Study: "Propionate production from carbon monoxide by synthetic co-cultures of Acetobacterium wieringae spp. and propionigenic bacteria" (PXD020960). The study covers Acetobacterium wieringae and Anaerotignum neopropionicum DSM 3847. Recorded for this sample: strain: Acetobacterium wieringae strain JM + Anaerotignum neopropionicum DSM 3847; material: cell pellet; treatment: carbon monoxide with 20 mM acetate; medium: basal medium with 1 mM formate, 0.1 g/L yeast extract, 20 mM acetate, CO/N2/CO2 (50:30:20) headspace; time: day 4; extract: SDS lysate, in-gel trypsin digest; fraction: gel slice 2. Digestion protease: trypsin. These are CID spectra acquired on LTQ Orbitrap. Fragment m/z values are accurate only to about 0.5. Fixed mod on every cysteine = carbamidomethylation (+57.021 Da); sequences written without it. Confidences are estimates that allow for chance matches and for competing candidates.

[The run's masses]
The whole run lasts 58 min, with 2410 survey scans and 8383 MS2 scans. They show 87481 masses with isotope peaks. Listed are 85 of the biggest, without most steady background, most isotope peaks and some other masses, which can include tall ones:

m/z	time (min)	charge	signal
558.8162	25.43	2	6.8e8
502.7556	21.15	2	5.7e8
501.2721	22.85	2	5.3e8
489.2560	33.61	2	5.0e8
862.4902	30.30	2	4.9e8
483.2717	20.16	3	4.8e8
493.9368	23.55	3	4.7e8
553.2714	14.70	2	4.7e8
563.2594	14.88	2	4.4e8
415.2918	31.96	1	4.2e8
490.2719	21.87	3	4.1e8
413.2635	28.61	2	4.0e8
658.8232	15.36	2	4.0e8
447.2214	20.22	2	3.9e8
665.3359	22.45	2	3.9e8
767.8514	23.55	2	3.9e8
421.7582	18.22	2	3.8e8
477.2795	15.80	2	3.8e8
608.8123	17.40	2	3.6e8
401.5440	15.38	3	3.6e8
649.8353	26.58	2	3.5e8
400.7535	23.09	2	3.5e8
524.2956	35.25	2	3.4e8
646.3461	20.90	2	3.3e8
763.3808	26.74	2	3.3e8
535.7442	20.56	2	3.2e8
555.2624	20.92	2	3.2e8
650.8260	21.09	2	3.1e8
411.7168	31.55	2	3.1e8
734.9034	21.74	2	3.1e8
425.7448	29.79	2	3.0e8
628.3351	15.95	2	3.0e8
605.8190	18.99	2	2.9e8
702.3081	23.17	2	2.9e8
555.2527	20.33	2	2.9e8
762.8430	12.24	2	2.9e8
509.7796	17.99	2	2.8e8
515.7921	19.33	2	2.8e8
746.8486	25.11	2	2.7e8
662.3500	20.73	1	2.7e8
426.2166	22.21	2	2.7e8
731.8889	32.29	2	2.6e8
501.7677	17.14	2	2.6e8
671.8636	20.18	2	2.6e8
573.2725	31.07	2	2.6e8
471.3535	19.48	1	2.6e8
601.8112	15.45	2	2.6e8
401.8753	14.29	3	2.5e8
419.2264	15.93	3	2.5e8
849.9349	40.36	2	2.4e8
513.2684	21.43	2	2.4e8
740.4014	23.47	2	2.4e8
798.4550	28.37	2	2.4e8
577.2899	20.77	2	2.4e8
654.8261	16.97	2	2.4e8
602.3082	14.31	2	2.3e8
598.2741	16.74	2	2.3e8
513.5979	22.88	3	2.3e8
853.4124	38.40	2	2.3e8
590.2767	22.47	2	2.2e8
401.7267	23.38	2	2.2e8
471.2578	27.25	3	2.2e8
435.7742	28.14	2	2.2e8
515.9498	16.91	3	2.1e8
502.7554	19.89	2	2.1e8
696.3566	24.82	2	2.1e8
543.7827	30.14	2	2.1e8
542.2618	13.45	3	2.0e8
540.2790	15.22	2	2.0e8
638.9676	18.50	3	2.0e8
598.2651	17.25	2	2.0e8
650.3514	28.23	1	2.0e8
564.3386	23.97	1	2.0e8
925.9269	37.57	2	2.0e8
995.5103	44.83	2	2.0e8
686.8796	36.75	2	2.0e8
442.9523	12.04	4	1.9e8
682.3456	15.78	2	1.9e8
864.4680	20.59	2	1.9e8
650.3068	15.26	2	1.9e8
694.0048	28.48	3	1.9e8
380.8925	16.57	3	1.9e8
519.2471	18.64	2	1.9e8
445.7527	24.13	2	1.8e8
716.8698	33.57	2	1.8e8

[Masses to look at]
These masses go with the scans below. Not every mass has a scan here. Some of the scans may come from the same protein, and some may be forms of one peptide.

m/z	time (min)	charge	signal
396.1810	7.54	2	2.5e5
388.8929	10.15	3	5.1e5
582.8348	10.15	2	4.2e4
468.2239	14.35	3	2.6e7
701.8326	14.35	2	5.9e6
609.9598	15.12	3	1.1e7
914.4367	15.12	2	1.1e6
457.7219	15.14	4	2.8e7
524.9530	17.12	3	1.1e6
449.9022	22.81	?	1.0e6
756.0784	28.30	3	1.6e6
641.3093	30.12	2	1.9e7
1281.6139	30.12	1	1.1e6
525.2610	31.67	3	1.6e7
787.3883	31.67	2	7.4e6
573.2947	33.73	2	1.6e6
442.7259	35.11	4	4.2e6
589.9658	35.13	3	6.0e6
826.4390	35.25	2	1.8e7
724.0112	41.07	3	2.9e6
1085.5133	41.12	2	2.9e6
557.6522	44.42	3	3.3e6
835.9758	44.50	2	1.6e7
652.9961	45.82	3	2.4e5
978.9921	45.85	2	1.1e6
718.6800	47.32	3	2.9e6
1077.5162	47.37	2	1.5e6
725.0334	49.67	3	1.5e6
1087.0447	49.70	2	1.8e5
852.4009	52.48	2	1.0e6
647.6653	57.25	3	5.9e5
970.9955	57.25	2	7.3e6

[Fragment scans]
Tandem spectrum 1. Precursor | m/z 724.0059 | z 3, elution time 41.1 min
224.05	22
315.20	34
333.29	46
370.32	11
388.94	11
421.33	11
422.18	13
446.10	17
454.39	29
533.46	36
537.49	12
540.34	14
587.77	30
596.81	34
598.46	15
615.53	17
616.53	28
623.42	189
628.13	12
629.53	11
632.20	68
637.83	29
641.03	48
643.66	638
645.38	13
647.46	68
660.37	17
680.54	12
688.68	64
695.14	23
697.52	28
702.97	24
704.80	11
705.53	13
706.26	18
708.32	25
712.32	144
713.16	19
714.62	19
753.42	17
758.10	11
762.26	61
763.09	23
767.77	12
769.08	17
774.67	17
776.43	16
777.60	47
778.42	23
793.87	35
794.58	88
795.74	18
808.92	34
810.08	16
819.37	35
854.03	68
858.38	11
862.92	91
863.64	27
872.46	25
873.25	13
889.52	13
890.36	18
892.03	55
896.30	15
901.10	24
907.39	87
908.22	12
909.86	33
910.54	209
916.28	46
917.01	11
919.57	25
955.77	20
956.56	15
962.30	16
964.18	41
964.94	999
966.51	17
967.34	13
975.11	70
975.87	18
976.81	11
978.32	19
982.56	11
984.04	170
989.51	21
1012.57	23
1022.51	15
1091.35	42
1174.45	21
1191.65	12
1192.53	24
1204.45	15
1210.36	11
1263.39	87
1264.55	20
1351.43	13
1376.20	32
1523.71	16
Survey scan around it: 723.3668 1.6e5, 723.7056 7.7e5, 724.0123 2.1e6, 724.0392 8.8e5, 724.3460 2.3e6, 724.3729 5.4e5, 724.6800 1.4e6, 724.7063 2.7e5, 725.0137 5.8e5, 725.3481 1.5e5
Fragment assignments: 333.29 y3 | 533.46 y5 | 647.46 y6 | 794.58 y7 | 907.39 y8 | 454.39 y8^2 | 901.10 y16^2 | 964.94 y18^2 | 616.53 b7 | 1192.53 b12 | 1263.39 b13 | 862.92 b17^2 | 919.57 b18^2 | 984.04 b19^2 | 1012.57 b20^2 | 892.03 y16-H2O^2 | 623.42 b13-H2O^2 | 854.03 b17-H2O^2 | 910.54 b18-H2O^2 | 975.11 b19-H2O^2 | 795.74 y7+i | 908.22 y8+i | 1264.55 b13+i
Peptide call: LGAGAFVCGEETALM[+15.9949]NSIEGK [90%]
Protein: NADH-quinone oxidoreductase subunit NuoF (hndC_1, A0A1F2PMM4)

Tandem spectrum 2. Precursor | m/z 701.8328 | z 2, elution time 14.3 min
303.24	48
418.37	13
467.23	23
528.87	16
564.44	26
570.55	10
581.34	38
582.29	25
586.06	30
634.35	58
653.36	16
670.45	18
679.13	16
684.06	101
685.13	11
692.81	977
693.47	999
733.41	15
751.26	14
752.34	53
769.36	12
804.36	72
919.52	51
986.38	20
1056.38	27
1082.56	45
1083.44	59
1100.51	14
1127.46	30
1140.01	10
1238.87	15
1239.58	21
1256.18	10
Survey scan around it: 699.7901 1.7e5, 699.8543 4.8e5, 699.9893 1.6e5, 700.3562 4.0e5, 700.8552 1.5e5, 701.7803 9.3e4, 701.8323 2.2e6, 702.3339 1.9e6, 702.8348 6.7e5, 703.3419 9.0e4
Fragment assignments: 303.24 y3 | 634.35 y6 | 804.36 y8 | 919.52 y9 | 1056.38 y10 | 1127.46 y11 | 564.44 y11^2 | 769.36 b7 | 1100.51 b10 | 467.23 b4-NH3 | 581.34 b5-H2O | 752.34 b7-NH3 | 1082.56 b10-H2O | 1083.44 b10-NH3 | 1239.58 b12-NH3 | 692.81 parent-H2O^2
Peptide call: QFAHDAVSEDGVK [99%]
Protein: NADH-quinone oxidoreductase subunit NuoF (hndC_1, A0A1F2PMM4)

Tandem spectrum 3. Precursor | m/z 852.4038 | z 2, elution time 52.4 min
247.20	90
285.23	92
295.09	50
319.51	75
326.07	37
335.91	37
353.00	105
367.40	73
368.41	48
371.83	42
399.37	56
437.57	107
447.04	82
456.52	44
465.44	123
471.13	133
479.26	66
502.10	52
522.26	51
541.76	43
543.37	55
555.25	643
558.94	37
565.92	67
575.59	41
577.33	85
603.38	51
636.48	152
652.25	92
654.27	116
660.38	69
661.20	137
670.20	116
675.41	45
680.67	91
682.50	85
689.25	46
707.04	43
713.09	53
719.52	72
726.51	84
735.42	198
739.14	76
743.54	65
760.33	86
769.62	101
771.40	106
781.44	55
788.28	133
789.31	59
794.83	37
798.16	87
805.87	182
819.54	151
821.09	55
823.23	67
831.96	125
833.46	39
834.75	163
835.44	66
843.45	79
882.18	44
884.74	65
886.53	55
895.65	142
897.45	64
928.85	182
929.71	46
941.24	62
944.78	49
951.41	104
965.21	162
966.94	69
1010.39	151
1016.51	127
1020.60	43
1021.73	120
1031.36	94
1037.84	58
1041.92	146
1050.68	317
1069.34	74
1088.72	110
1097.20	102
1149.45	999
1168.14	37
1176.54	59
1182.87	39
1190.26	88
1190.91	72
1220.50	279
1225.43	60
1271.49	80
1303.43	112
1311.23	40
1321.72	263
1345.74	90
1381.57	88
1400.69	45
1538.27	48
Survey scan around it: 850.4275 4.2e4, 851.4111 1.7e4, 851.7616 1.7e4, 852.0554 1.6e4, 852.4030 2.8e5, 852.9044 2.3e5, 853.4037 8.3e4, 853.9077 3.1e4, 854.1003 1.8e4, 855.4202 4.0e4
Fragment assignments: 326.07 y2 | 555.25 y5 | 654.27 y6 | 1225.43 y11 | 479.26 b4 | 951.41 b8 | 1050.68 b9 | 1149.45 b10 | 1220.50 b11 | 1321.72 b12 | 735.42 y7-H2O | 843.45 parent-H2O^2
Peptide call: HDILDEVEVVATGCF [99%]
Protein: NADH-quinone oxidoreductase subunit NuoF (hndC_1, A0A1F2PMM4)

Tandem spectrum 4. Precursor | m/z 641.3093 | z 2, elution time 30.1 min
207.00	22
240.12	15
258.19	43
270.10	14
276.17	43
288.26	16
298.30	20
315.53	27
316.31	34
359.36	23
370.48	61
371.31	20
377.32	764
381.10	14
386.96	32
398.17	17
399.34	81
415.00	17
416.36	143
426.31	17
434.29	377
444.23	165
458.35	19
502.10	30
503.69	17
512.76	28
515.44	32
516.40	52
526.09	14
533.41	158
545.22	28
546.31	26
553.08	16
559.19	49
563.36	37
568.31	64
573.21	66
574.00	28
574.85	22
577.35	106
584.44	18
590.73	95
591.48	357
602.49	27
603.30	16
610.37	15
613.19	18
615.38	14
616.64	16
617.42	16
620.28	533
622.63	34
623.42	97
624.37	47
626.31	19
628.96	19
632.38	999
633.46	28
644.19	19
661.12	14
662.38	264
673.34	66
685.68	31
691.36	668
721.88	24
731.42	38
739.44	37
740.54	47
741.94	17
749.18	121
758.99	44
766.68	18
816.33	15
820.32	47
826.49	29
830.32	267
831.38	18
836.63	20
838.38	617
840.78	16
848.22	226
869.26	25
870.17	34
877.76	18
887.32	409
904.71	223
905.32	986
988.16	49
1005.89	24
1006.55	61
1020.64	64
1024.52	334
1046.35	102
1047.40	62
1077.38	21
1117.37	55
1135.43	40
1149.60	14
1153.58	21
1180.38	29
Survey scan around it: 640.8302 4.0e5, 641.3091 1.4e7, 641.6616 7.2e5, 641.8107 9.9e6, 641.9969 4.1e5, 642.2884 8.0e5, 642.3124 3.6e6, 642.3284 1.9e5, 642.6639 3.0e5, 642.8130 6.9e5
Fragment assignments: 276.17 y2 | 377.32 y3 | 434.29 y4 | 533.41 y5 | 620.28 y6 | 691.36 y7 | 838.38 y8 | 1024.52 y9 | 1153.58 y10 | 577.35 y10^2 | 444.23 b4 | 591.48 b5 | 662.38 b6 | 749.18 b7 | 848.22 b8 | 905.32 b9 | 673.34 y7-H2O | 573.21 b5-H2O | 731.42 b7-H2O | 830.32 b8-H2O | 887.32 b9-H2O | 1117.37 b11-H2O | 563.36 a5 | 416.36 y4-H2O or a4 | 632.38 parent-H2O^2 | 831.38 b8-H2O+i
Peptide call: GAEWFASVGTEK [99%]
Protein: NADH-quinone oxidoreductase subunit NuoF (hndC_1, A0A1F2PMM4)

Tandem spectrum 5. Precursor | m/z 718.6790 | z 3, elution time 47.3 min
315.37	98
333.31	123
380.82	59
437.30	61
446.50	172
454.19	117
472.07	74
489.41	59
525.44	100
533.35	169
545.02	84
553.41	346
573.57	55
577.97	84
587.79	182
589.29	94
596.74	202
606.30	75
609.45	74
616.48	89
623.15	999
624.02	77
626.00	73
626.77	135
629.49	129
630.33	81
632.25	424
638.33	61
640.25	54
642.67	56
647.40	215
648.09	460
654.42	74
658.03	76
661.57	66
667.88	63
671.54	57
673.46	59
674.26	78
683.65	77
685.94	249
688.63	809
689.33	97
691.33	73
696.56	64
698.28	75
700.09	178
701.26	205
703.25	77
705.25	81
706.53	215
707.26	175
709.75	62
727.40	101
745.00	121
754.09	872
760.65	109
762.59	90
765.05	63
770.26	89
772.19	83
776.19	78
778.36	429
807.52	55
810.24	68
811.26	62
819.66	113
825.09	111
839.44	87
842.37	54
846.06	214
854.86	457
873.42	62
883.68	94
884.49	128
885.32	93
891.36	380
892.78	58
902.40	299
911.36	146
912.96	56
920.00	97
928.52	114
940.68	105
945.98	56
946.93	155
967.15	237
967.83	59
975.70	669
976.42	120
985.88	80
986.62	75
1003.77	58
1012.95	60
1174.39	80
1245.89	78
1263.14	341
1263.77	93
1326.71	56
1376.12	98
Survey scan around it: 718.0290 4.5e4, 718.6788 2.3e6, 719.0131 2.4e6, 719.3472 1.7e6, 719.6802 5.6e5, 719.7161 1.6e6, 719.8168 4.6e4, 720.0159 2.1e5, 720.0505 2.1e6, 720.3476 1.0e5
Relative to scan 1, this peptide measures about 15.98 Da lighter. The peaks in common include scan 1's b7, b13, y3, y5 and y6. Moved by the same mass, divided by the ion's charge: that scan's b17^2 to 854.86, b18^2 to 911.36, b19^2 to 975.70, y7 to 778.36, y8 to 891.36.
Fragment assignments: 333.31 y3 | 533.35 y5 | 647.40 y6 | 778.36 y7 | 891.36 y8 | 661.57 y12^2 | 770.26 y14^2 | 819.66 y15^2 | 928.52 y17^2 | 616.48 b7 | 1263.77 b13 | 632.25 b13^2 | 688.63 b14^2 | 754.09 b15^2 | 854.86 b17^2 | 911.36 b18^2 | 975.70 b19^2 | 873.42 y8-H2O | 623.15 b13-H2O^2 | 846.06 b17-H2O^2 | 902.40 b18-H2O^2 | 967.15 b19-H2O^2 | 446.50 y8^2 or y4 | 587.79 b12-H2O^2 or y11-H2O^2 | 596.74 b12^2 or y11^2
Peptide call: LGAGAFVCGEETALMNSIEGK [99%]
Protein: NADH-quinone oxidoreductase subunit NuoF (hndC_1, A0A1F2PMM4)

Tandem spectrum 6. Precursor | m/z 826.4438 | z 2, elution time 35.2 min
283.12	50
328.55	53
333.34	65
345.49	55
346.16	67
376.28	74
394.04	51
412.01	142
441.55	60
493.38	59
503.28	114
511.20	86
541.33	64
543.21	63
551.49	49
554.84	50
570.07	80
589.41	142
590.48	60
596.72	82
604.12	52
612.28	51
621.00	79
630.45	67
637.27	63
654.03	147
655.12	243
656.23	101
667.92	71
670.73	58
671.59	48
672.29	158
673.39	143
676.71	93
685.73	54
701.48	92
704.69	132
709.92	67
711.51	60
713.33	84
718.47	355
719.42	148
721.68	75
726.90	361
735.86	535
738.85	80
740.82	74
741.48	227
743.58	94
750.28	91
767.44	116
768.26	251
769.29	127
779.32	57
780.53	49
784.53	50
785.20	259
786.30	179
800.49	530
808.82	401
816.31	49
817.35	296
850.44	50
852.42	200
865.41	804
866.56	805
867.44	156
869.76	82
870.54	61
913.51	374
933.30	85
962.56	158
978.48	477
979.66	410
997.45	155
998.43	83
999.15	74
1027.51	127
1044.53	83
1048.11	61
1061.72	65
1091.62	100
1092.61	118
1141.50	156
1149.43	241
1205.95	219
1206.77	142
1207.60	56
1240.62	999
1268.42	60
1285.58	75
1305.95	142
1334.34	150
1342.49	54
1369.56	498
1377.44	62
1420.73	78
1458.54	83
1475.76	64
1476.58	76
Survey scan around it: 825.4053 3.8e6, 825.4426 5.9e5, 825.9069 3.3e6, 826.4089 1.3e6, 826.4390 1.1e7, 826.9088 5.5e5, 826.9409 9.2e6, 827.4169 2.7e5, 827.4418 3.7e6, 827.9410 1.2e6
Fragment assignments: 283.12 y2 | 412.01 y3 | 511.20 y4 | 852.42 y7 | 1149.43 y10 | 667.92 y12^2 | 741.48 y13^2 | 503.28 b5 | 701.48 b7 | 800.49 b8 | 913.51 b9 | 1027.51 b10 | 1141.50 b11 | 1240.62 b12 | 1369.56 b13 | 735.86 b14^2 | 394.04 y3-H2O | 933.30 y8-H2O | 817.35 parent-H2O^2
Peptide call: GLFGKPTVLNNVETY [99%]
Protein: NADH-quinone oxidoreductase subunit NuoF (hndC_1, A0A1F2PMM4)

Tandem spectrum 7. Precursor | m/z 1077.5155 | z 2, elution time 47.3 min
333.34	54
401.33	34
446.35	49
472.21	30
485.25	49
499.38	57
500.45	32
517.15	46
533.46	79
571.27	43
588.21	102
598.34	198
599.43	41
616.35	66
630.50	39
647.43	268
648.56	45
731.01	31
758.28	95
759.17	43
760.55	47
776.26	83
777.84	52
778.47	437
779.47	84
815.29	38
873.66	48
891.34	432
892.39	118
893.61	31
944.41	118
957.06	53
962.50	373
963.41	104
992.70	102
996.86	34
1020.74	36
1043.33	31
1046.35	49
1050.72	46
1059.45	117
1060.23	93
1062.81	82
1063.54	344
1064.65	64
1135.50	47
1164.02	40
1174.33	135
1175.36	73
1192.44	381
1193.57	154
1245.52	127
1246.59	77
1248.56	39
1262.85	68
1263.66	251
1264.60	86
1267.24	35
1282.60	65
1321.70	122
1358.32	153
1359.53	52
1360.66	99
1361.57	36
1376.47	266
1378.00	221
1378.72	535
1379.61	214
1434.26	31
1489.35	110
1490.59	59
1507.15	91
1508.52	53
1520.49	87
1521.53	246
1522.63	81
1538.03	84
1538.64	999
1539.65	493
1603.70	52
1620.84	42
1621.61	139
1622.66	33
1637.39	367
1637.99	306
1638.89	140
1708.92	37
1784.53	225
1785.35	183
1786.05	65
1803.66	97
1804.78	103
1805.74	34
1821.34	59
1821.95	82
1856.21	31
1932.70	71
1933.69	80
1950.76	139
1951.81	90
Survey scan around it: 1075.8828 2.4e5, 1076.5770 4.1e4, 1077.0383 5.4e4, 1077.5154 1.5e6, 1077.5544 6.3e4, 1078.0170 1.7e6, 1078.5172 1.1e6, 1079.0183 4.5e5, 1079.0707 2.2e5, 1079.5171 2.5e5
Same neutral mass as scan 5, at another charge and at about the same time. Shared peaks include that scan's b7, b13, y3, y5, y6, y7 and y8.
Fragment assignments: 333.34 y3 | 446.35 y4 | 533.46 y5 | 647.43 y6 | 778.47 y7 | 891.34 y8 | 962.50 y9 | 1063.54 y10 | 1321.70 y12 | 1378.72 y13 | 1538.64 y14 | 1637.39 y15 | 1784.53 y16 | 957.06 y18^2 | 992.70 y19^2 | 517.15 b6 | 616.35 b7 | 776.26 b8 | 1263.66 b13 | 1376.47 b14 | 1621.61 b16 | 1708.92 b17 | 1821.95 b18 | 1950.76 b19 | 1046.35 y10-NH3 | 1360.66 y13-H2O | 1521.53 y14-NH3 | 499.38 b6-H2O | 598.34 b7-H2O | 758.28 b8-H2O | 815.29 b9-H2O | 1245.52 b13-H2O | 1603.70 b16-H2O | 1803.66 b18-H2O | 1932.70 b19-H2O | 588.21 a7 | 944.41 b10-H2O or y9-H2O | 1192.44 y11 or b12 | 599.43 b7-H2O+i | 648.56 y6+i | 759.17 b8-H2O+i | 779.47 y7+i | 892.39 y8+i | 963.41 y9+i | 1064.65 y10+i | 1246.59 b13-H2O+i | 1264.60 b13+i | 1379.61 y13+i | 1522.63 y14-NH3+i | 1539.65 y14+i | 1622.66 b16+i | 1785.35 y16+i | 1951.81 b19+i
Peptide call: LGAGAFVCGEETALMNSIEGK [99%]
Protein: NADH-quinone oxidoreductase subunit NuoF (hndC_1, A0A1F2PMM4)

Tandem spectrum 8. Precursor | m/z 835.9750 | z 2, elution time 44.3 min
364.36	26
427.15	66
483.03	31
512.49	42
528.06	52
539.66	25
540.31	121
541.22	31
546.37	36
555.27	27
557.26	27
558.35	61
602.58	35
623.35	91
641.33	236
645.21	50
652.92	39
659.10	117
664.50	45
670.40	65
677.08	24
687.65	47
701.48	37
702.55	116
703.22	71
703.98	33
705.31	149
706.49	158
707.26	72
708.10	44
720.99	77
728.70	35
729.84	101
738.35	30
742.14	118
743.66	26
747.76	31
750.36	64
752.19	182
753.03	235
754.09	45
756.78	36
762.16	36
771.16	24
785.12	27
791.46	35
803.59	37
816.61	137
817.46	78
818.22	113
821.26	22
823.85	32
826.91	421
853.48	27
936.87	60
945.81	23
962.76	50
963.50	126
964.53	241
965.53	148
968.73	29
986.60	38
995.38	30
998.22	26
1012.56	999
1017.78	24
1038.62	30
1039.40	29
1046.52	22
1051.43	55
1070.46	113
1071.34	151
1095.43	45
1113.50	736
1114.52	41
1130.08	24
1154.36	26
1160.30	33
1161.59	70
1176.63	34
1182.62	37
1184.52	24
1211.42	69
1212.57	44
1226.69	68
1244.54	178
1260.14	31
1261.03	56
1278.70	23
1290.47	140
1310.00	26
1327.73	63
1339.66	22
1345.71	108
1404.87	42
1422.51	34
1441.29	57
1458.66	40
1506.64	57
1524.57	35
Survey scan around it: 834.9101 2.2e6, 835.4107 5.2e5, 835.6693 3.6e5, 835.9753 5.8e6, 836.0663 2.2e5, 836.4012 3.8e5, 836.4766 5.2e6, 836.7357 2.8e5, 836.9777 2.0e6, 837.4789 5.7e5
Fragment assignments: 701.48 y6 | 816.61 y7 | 1012.56 y9 | 1113.50 y10 | 1244.54 y11 | 1345.71 y12 | 1458.66 y13 | 729.84 y13^2 | 427.15 b4 | 558.35 b5 | 659.10 b6 | 1182.62 b11 | 1226.69 y11-H2O | 1327.73 y12-H2O | 540.31 b5-H2O | 641.33 b6-H2O | 738.35 b7-H2O | 1278.70 b12-H2O | 826.91 parent-H2O^2 | 541.22 b5-H2O+i | 817.46 y7+i | 1114.52 y10+i
Peptide call: VLLTMTPVDVINEVK [99%]
Protein: NADH-quinone oxidoreductase subunit NuoF (hndC_1, A0A1F2PMM4)

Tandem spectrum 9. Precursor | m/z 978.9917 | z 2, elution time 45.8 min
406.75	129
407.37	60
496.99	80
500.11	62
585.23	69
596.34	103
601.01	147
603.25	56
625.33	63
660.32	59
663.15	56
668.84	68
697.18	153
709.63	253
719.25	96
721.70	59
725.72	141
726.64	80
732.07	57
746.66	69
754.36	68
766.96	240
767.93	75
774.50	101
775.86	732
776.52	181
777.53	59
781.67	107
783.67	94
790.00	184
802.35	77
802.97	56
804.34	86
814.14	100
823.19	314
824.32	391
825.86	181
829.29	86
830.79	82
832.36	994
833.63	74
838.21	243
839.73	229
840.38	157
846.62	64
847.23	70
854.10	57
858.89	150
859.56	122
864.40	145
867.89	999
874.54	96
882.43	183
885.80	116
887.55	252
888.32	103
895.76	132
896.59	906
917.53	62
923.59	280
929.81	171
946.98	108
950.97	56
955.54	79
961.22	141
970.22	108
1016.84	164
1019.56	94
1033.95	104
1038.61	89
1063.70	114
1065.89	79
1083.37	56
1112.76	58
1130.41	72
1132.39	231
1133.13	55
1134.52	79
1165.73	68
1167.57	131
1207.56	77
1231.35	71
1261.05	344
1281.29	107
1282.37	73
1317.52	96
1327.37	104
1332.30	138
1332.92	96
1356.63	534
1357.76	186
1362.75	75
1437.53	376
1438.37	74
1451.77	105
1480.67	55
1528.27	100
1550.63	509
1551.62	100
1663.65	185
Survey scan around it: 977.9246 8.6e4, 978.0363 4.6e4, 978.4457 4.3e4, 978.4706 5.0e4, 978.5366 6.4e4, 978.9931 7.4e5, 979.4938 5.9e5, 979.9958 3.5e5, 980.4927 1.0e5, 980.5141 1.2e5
Fragment assignments: 407.37 y4 | 625.33 y6 | 1356.63 y13 | 829.29 y16^2 | 885.80 y17^2 | 601.01 b6 | 1019.56 b10 | 1132.39 b11 | 1550.63 b15 | 775.86 b15^2 | 1663.65 b16 | 832.36 b16^2 | 867.89 b17^2 | 896.59 b18^2 | 970.22 parent-H2O^2 | 1357.76 y13+i | 1551.62 b15+i
Peptide call: SVLEGDPHALIEAM[+15.9949]AIAGF [99%]
Protein: NADH-quinone oxidoreductase subunit NuoF (hndC_1, A0A1F2PMM4)

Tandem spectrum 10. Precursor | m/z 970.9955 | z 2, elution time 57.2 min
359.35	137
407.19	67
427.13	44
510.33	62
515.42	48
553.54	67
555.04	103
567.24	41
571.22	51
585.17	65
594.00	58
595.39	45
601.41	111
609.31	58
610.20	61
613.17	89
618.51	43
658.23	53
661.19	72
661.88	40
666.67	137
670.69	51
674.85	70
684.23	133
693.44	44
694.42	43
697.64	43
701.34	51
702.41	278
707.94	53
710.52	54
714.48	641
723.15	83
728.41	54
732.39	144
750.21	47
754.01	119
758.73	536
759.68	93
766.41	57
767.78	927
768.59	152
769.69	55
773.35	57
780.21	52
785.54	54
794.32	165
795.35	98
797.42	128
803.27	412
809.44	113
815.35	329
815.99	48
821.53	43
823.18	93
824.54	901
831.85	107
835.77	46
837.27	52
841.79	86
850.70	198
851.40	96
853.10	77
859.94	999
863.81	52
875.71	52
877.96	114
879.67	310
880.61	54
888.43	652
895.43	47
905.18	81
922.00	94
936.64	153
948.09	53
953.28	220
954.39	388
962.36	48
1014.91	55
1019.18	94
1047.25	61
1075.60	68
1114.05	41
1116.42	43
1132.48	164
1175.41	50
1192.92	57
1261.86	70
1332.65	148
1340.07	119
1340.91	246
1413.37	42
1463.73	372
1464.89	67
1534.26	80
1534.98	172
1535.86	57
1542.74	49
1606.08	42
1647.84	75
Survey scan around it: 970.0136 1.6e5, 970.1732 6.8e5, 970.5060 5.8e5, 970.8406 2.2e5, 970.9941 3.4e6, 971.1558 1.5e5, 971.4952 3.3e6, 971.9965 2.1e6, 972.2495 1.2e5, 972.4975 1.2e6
Compared with scan 9, the neutral mass is about 15.99 Da lighter. Recurring here: that scan's b6, b11 and y4. Moved by the same mass, divided by the ion's charge: scan 9's b15 to 1534.98, b15^2 to 767.78, b16 to 1647.84, b16^2 to 824.54, b17^2 to 859.94.
Fragment assignments: 407.19 y4 | 609.31 y6 | 809.44 y8 | 1340.91 y13 | 728.41 y14^2 | 821.53 y16^2 | 877.96 y17^2 | 601.41 b6 | 1132.48 b11 | 1332.65 b13 | 1463.73 b14 | 732.39 b14^2 | 1534.98 b15 | 767.78 b15^2 | 1647.84 b16 | 824.54 b16^2 | 859.94 b17^2 | 888.43 b9-H2O or b18^2 | 1464.89 b14+i | 1535.86 b15+i
Peptide call: SVLEGDPHALIEAMAIAGF [99%]
Protein: NADH-quinone oxidoreductase subunit NuoF (hndC_1, A0A1F2PMM4)

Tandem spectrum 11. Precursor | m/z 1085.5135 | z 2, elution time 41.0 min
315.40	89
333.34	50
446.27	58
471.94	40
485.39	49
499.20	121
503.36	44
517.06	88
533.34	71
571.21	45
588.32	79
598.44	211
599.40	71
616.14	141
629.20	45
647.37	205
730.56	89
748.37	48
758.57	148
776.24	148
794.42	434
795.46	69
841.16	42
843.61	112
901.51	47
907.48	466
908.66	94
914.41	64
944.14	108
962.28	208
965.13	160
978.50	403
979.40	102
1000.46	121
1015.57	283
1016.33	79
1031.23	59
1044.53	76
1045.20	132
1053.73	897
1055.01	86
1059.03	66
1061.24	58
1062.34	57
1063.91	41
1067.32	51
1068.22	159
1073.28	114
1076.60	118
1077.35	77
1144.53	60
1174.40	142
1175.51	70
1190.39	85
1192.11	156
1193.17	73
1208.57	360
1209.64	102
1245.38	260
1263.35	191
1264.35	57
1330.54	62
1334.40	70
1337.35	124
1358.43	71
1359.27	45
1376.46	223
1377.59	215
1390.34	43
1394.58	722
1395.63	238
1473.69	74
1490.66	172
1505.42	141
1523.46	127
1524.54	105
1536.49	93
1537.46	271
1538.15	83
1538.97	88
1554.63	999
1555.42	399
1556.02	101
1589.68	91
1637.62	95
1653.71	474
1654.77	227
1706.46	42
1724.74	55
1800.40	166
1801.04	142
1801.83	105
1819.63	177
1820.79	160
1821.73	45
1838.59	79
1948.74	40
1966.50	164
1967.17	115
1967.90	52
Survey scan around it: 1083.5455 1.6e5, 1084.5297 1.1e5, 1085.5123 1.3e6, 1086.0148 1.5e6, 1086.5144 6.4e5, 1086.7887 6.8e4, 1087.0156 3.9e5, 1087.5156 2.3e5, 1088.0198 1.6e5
The same neutral mass as scan 1, in a different charge state and at about the same time. The peaks in common include that scan's b7, b13, y3, y5, y6, y7, y8 and y18^2.
Fragment assignments: 333.34 y3 | 446.27 y4 | 533.34 y5 | 647.37 y6 | 794.42 y7 | 907.48 y8 | 978.50 y9 | 1208.57 y11 | 1337.35 y12 | 1394.58 y13 | 1554.63 y14 | 1653.71 y15 | 965.13 y18^2 | 1000.46 y19^2 | 517.06 b6 | 616.14 b7 | 776.24 b8 | 962.28 b10 | 1263.35 b13 | 1376.46 b14 | 1523.46 b15 | 1637.62 b16 | 1724.74 b17 | 629.20 y6-H2O | 499.20 b6-H2O | 598.44 b7-H2O | 1174.40 b12-H2O | 1245.38 b13-H2O | 1358.43 b14-H2O | 1948.74 b19-H2O | 588.32 a7 | 748.37 a8 | 1076.60 parent-H2O^2 | 599.40 b7-H2O+i | 795.46 y7+i | 908.66 y8+i | 979.40 y9+i | 1175.51 b12-H2O+i | 1209.64 y11+i | 1264.35 b13+i | 1359.27 b14-H2O+i | 1377.59 b14+i | 1395.63 y13+i | 1524.54 b15+i | 1654.77 y15+i
Peptide call: LGAGAFVCGEETALM[+15.9949]NSIEGK [99%]
Protein: NADH-quinone oxidoreductase subunit NuoF (hndC_1, A0A1F2PMM4)

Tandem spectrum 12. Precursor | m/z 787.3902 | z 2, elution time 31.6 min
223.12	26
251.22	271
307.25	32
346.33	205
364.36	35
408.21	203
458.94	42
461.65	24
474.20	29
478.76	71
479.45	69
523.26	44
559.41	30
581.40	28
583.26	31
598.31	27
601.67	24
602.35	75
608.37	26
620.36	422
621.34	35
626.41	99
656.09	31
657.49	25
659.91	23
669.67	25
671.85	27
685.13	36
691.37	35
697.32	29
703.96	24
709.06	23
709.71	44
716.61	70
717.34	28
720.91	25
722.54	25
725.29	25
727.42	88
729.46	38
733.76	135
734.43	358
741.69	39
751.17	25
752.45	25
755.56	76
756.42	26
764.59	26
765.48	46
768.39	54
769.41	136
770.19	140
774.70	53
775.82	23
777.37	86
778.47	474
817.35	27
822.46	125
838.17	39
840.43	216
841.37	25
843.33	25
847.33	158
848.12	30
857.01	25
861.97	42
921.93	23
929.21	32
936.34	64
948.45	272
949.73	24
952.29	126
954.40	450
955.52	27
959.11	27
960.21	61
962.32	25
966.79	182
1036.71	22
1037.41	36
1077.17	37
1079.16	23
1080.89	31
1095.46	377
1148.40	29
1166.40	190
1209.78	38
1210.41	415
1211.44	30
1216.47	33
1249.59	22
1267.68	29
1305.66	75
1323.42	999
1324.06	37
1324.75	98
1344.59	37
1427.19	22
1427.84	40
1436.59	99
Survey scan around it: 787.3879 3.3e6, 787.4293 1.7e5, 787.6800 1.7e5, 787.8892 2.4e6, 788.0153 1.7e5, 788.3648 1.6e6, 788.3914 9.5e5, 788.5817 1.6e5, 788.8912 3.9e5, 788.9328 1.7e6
Fragment assignments: 307.25 y2 | 408.21 y3 | 523.26 y4 | 620.36 y5 | 734.43 y6 | 847.33 y7 | 948.45 y8 | 1095.46 y9 | 1210.41 y10 | 1323.42 y11 | 1436.59 y12 | 251.22 b2 | 626.41 b5 | 727.42 b6 | 840.43 b7 | 954.40 b8 | 1166.40 b10 | 1267.68 b11 | 717.34 y6-NH3 | 1305.66 y11-H2O | 346.33 b3-H2O | 608.37 b5-H2O | 822.46 b7-H2O | 1249.59 b11-H2O | 223.12 a2 | 598.31 a5 | 778.47 parent-H2O^2 | 621.34 y5+i | 841.37 b7+i | 955.52 b8+i | 1211.44 y10+i
Peptide call: HLLDFTINPDTCK [99%]
Protein: NADH-quinone oxidoreductase subunit NuoF (hndC_1, A0A1F2PMM4)

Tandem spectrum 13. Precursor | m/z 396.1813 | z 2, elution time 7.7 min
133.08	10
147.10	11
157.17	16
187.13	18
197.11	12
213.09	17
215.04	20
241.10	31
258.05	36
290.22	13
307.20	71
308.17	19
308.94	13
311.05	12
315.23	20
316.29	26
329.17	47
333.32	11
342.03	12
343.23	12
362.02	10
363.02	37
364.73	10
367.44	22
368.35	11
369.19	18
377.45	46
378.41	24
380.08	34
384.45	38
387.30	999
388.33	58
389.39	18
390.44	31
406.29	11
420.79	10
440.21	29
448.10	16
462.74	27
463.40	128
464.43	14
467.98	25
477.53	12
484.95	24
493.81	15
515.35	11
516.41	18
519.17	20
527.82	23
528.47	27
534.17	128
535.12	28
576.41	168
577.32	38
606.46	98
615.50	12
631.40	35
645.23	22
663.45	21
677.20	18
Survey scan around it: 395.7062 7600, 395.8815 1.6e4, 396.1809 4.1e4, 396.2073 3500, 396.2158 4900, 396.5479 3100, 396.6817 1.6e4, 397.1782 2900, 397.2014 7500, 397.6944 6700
Fragment assignments: 307.20 y2 | 463.40 y4 | 534.17 y5 | 631.40 y6 | 316.29 y6^2 | 258.05 b2 | 329.17 b3 | 645.23 b6 | 387.30 parent-H2O^2 | 464.43 y4+i | 535.12 y5+i
Peptide call: CPAGVCK [99%]
Protein: NADH-quinone oxidoreductase subunit NuoF (hndC_1, A0A1F2PMM4)

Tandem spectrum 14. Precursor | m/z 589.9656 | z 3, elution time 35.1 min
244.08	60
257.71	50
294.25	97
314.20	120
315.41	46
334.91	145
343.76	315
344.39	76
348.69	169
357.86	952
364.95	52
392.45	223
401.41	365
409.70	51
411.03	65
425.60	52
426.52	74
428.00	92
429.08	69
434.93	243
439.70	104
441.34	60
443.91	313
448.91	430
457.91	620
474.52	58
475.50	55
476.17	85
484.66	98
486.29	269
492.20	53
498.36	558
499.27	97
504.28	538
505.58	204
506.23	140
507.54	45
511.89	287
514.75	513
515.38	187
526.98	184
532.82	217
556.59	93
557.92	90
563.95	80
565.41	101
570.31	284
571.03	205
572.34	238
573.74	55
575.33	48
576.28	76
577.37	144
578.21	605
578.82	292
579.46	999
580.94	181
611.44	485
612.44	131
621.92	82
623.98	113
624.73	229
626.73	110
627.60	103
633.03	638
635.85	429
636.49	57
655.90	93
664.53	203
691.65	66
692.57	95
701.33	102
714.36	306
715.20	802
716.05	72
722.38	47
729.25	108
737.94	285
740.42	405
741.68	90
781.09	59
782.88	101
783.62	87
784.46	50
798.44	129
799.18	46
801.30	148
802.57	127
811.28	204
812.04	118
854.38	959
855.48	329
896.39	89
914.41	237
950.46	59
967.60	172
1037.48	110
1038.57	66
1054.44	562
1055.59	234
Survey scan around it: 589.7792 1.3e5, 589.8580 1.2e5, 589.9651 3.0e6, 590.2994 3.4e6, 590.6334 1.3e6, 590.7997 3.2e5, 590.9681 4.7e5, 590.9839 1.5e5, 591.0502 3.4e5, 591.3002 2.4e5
Fragment assignments: 294.25 y2 | 441.34 y3 | 498.36 y4 | 611.44 y5 | 740.42 y6 | 854.38 y7 | 967.60 y8 | 484.66 y8^2 | 1054.44 y9 | 633.03 y11^2 | 701.33 y12^2 | 798.44 y14^2 | 504.28 b5 | 714.36 b7 | 357.86 b7^2 | 801.30 b8 | 401.41 b8^2 | 914.41 b9 | 457.91 b9^2 | 514.75 b10^2 | 343.76 b10^3 | 579.46 b11^2 | 635.85 b12^2 | 664.53 b13^2 | 737.94 b14^2 | 722.38 y6-H2O | 448.91 b9-H2O^2 | 802.57 b15-H2O^2 | 499.27 y4+i | 612.44 y5+i | 855.48 y7+i | 1055.59 y9+i
Peptide call: GDGHHPLSINELGFFK [99%]
Protein: NADH-quinone oxidoreductase subunit NuoF (hndC_1, A0A1F2PMM4)

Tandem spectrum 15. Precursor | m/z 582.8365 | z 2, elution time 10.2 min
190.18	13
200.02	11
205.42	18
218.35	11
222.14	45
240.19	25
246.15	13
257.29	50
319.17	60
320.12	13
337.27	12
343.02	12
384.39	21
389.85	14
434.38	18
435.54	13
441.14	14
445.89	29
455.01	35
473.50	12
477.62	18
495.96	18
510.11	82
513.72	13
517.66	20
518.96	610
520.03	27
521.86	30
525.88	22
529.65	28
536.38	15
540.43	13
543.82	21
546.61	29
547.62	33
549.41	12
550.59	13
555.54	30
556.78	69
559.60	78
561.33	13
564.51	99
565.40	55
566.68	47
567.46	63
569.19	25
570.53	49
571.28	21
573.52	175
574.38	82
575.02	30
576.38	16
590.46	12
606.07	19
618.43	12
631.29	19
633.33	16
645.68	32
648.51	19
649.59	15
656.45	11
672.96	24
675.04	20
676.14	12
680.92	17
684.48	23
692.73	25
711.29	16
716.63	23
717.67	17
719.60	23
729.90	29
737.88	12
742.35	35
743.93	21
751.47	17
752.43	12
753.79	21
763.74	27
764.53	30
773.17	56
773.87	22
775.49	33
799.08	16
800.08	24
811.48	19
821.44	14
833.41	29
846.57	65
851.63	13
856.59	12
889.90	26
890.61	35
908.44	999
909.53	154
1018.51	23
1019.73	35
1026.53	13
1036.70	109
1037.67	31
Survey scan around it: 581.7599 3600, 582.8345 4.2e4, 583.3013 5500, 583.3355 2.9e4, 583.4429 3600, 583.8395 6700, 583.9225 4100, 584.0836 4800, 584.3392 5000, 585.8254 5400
Fragment assignments: 319.17 y3 | 908.44 y8 | 1036.70 y9 | 518.96 y9^2 | 257.29 b2 | 846.57 b7 | 890.61 y8-H2O | 240.19 b2-NH3 | 510.11 b9^2 or y9-H2O^2 | 573.52 parent-H2O^2 | 909.53 y8+i | 1037.67 y9+i
Peptide call: KKPYTIDTAK [99%]
Protein: NADH-quinone oxidoreductase subunit NuoF (hndC_1, A0A1F2PMM4)

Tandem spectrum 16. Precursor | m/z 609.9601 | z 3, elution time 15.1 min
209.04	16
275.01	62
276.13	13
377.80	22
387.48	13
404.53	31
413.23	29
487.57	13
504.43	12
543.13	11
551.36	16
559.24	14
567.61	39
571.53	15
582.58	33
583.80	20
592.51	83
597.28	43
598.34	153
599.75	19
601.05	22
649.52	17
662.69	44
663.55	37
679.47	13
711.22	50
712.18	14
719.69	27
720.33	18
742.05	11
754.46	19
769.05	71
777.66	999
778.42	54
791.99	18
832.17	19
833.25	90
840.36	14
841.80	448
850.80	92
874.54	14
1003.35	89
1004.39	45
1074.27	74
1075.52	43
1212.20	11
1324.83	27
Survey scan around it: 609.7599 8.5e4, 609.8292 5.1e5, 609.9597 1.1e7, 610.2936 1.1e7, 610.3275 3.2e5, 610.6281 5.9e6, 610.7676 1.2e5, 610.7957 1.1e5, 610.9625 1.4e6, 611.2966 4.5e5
Fragment assignments: 275.01 y2 | 377.80 y6^2 | 413.23 y7^2 | 833.25 y13^2 | 711.22 b5 | 1003.35 b7 | 1074.27 b8 | 662.69 b10^2 | 719.69 b11^2 | 777.66 b12^2 | 841.80 b13^2 | 597.28 b9-H2O^2 | 712.18 b5+i | 1004.39 b7+i
Peptide call: YFRDEYEAHINDKK [99%]
Protein: NADH-quinone oxidoreductase subunit NuoF (hndC_1, A0A1F2PMM4)

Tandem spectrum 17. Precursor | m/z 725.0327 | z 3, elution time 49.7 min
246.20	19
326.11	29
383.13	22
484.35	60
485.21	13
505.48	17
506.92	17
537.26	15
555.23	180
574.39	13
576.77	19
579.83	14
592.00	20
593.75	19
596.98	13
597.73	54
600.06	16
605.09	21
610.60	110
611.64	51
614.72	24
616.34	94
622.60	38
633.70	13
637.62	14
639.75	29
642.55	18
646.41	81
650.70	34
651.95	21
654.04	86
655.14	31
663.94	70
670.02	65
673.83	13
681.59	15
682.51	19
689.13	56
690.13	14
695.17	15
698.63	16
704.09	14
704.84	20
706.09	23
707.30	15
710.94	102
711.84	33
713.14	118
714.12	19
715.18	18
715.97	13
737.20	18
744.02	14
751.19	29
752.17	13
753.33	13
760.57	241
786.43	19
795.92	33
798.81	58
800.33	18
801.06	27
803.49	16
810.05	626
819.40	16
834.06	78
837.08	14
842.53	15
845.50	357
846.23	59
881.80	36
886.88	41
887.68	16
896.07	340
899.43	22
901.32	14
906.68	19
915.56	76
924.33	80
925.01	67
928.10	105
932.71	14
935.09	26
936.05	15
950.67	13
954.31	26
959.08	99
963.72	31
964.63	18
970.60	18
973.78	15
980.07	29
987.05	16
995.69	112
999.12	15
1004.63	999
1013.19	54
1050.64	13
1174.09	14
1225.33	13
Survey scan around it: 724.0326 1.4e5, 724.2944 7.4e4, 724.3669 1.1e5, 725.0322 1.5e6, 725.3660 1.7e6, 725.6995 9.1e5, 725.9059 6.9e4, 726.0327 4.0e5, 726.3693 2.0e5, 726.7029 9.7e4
Relative to scan 3, this peptide measures about 469.28 Da heavier. Recurring here: that scan's y2, y5 and y6.
Fragment assignments: 326.11 y2 | 383.13 y3 | 484.35 y4 | 555.23 y5 | 654.04 y6 | 646.41 b11^2 | 710.94 b12^2 | 760.57 b13^2 | 810.05 b14^2 | 845.50 b15^2 | 896.07 b16^2 | 1004.63 b18^2 | 995.69 b18-H2O^2 | 485.21 y4+i | 655.14 y6+i
Peptide call: ELVKHDILDEVEVVATGCF [99%]
Protein: NADH-quinone oxidoreductase subunit NuoF (hndC_1, A0A1F2PMM4)

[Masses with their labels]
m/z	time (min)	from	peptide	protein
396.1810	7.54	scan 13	CPAGVCK	NADH-quinone oxidoreductase subunit NuoF (A0A1F2PMM4)
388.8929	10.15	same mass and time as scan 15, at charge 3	KKPYTIDTAK	NADH-quinone oxidoreductase subunit NuoF (A0A1F2PMM4)
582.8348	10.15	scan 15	KKPYTIDTAK	NADH-quinone oxidoreductase subunit NuoF (A0A1F2PMM4)
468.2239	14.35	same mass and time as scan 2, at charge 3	QFAHDAVSEDGVK	NADH-quinone oxidoreductase subunit NuoF (A0A1F2PMM4)
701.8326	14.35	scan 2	QFAHDAVSEDGVK	NADH-quinone oxidoreductase subunit NuoF (A0A1F2PMM4)
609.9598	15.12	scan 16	YFRDEYEAHINDKK	NADH-quinone oxidoreductase subunit NuoF (A0A1F2PMM4)
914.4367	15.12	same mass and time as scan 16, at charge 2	YFRDEYEAHINDKK	NADH-quinone oxidoreductase subunit NuoF (A0A1F2PMM4)
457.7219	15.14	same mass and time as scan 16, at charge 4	YFRDEYEAHINDKK	NADH-quinone oxidoreductase subunit NuoF (A0A1F2PMM4)
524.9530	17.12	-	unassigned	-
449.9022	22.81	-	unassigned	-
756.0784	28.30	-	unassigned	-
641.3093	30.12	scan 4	GAEWFASVGTEK	NADH-quinone oxidoreductase subunit NuoF (A0A1F2PMM4)
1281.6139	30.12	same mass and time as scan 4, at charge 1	GAEWFASVGTEK	NADH-quinone oxidoreductase subunit NuoF (A0A1F2PMM4)
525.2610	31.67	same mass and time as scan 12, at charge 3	HLLDFTINPDTCK	NADH-quinone oxidoreductase subunit NuoF (A0A1F2PMM4)
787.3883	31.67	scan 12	HLLDFTINPDTCK	NADH-quinone oxidoreductase subunit NuoF (A0A1F2PMM4)
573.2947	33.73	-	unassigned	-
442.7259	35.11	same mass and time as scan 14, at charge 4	GDGHHPLSINELGFFK	NADH-quinone oxidoreductase subunit NuoF (A0A1F2PMM4)
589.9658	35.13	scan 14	GDGHHPLSINELGFFK	NADH-quinone oxidoreductase subunit NuoF (A0A1F2PMM4)
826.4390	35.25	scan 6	GLFGKPTVLNNVETY	NADH-quinone oxidoreductase subunit NuoF (A0A1F2PMM4)
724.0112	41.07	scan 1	LGAGAFVCGEETALM[+15.9949]NSIEGK	NADH-quinone oxidoreductase subunit NuoF (A0A1F2PMM4)
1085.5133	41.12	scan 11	LGAGAFVCGEETALM[+15.9949]NSIEGK	NADH-quinone oxidoreductase subunit NuoF (A0A1F2PMM4)
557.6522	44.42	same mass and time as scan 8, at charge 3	VLLTMTPVDVINEVK	NADH-quinone oxidoreductase subunit NuoF (A0A1F2PMM4)
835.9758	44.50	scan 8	VLLTMTPVDVINEVK	NADH-quinone oxidoreductase subunit NuoF (A0A1F2PMM4)
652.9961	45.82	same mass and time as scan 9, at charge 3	SVLEGDPHALIEAM[+15.9949]AIAGF	NADH-quinone oxidoreductase subunit NuoF (A0A1F2PMM4)
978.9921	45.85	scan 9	SVLEGDPHALIEAM[+15.9949]AIAGF	NADH-quinone oxidoreductase subunit NuoF (A0A1F2PMM4)
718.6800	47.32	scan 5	LGAGAFVCGEETALMNSIEGK	NADH-quinone oxidoreductase subunit NuoF (A0A1F2PMM4)
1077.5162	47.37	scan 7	LGAGAFVCGEETALMNSIEGK	NADH-quinone oxidoreductase subunit NuoF (A0A1F2PMM4)
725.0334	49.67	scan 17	ELVKHDILDEVEVVATGCF	NADH-quinone oxidoreductase subunit NuoF (A0A1F2PMM4)
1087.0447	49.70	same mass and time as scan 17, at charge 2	ELVKHDILDEVEVVATGCF	NADH-quinone oxidoreductase subunit NuoF (A0A1F2PMM4)
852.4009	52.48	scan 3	HDILDEVEVVATGCF	NADH-quinone oxidoreductase subunit NuoF (A0A1F2PMM4)
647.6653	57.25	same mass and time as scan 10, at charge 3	SVLEGDPHALIEAMAIAGF	NADH-quinone oxidoreductase subunit NuoF (A0A1F2PMM4)
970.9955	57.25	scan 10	SVLEGDPHALIEAMAIAGF	NADH-quinone oxidoreductase subunit NuoF (A0A1F2PMM4)

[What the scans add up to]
- Scans 1, 2, 3, 4, 5, 6, 7, 8, 9, 10, 11, 12, 13, 14, 15, 16 and 17: 13 peptides of NADH-quinone oxidoreductase subunit NuoF (hndC_1, A0A1F2PMM4). These scans cover residues 31-49, 98-113, 146-160, 179-191, 209-227, 279-299, 314-328, 338-349, 519-552 and 571-580 of its 599 residues.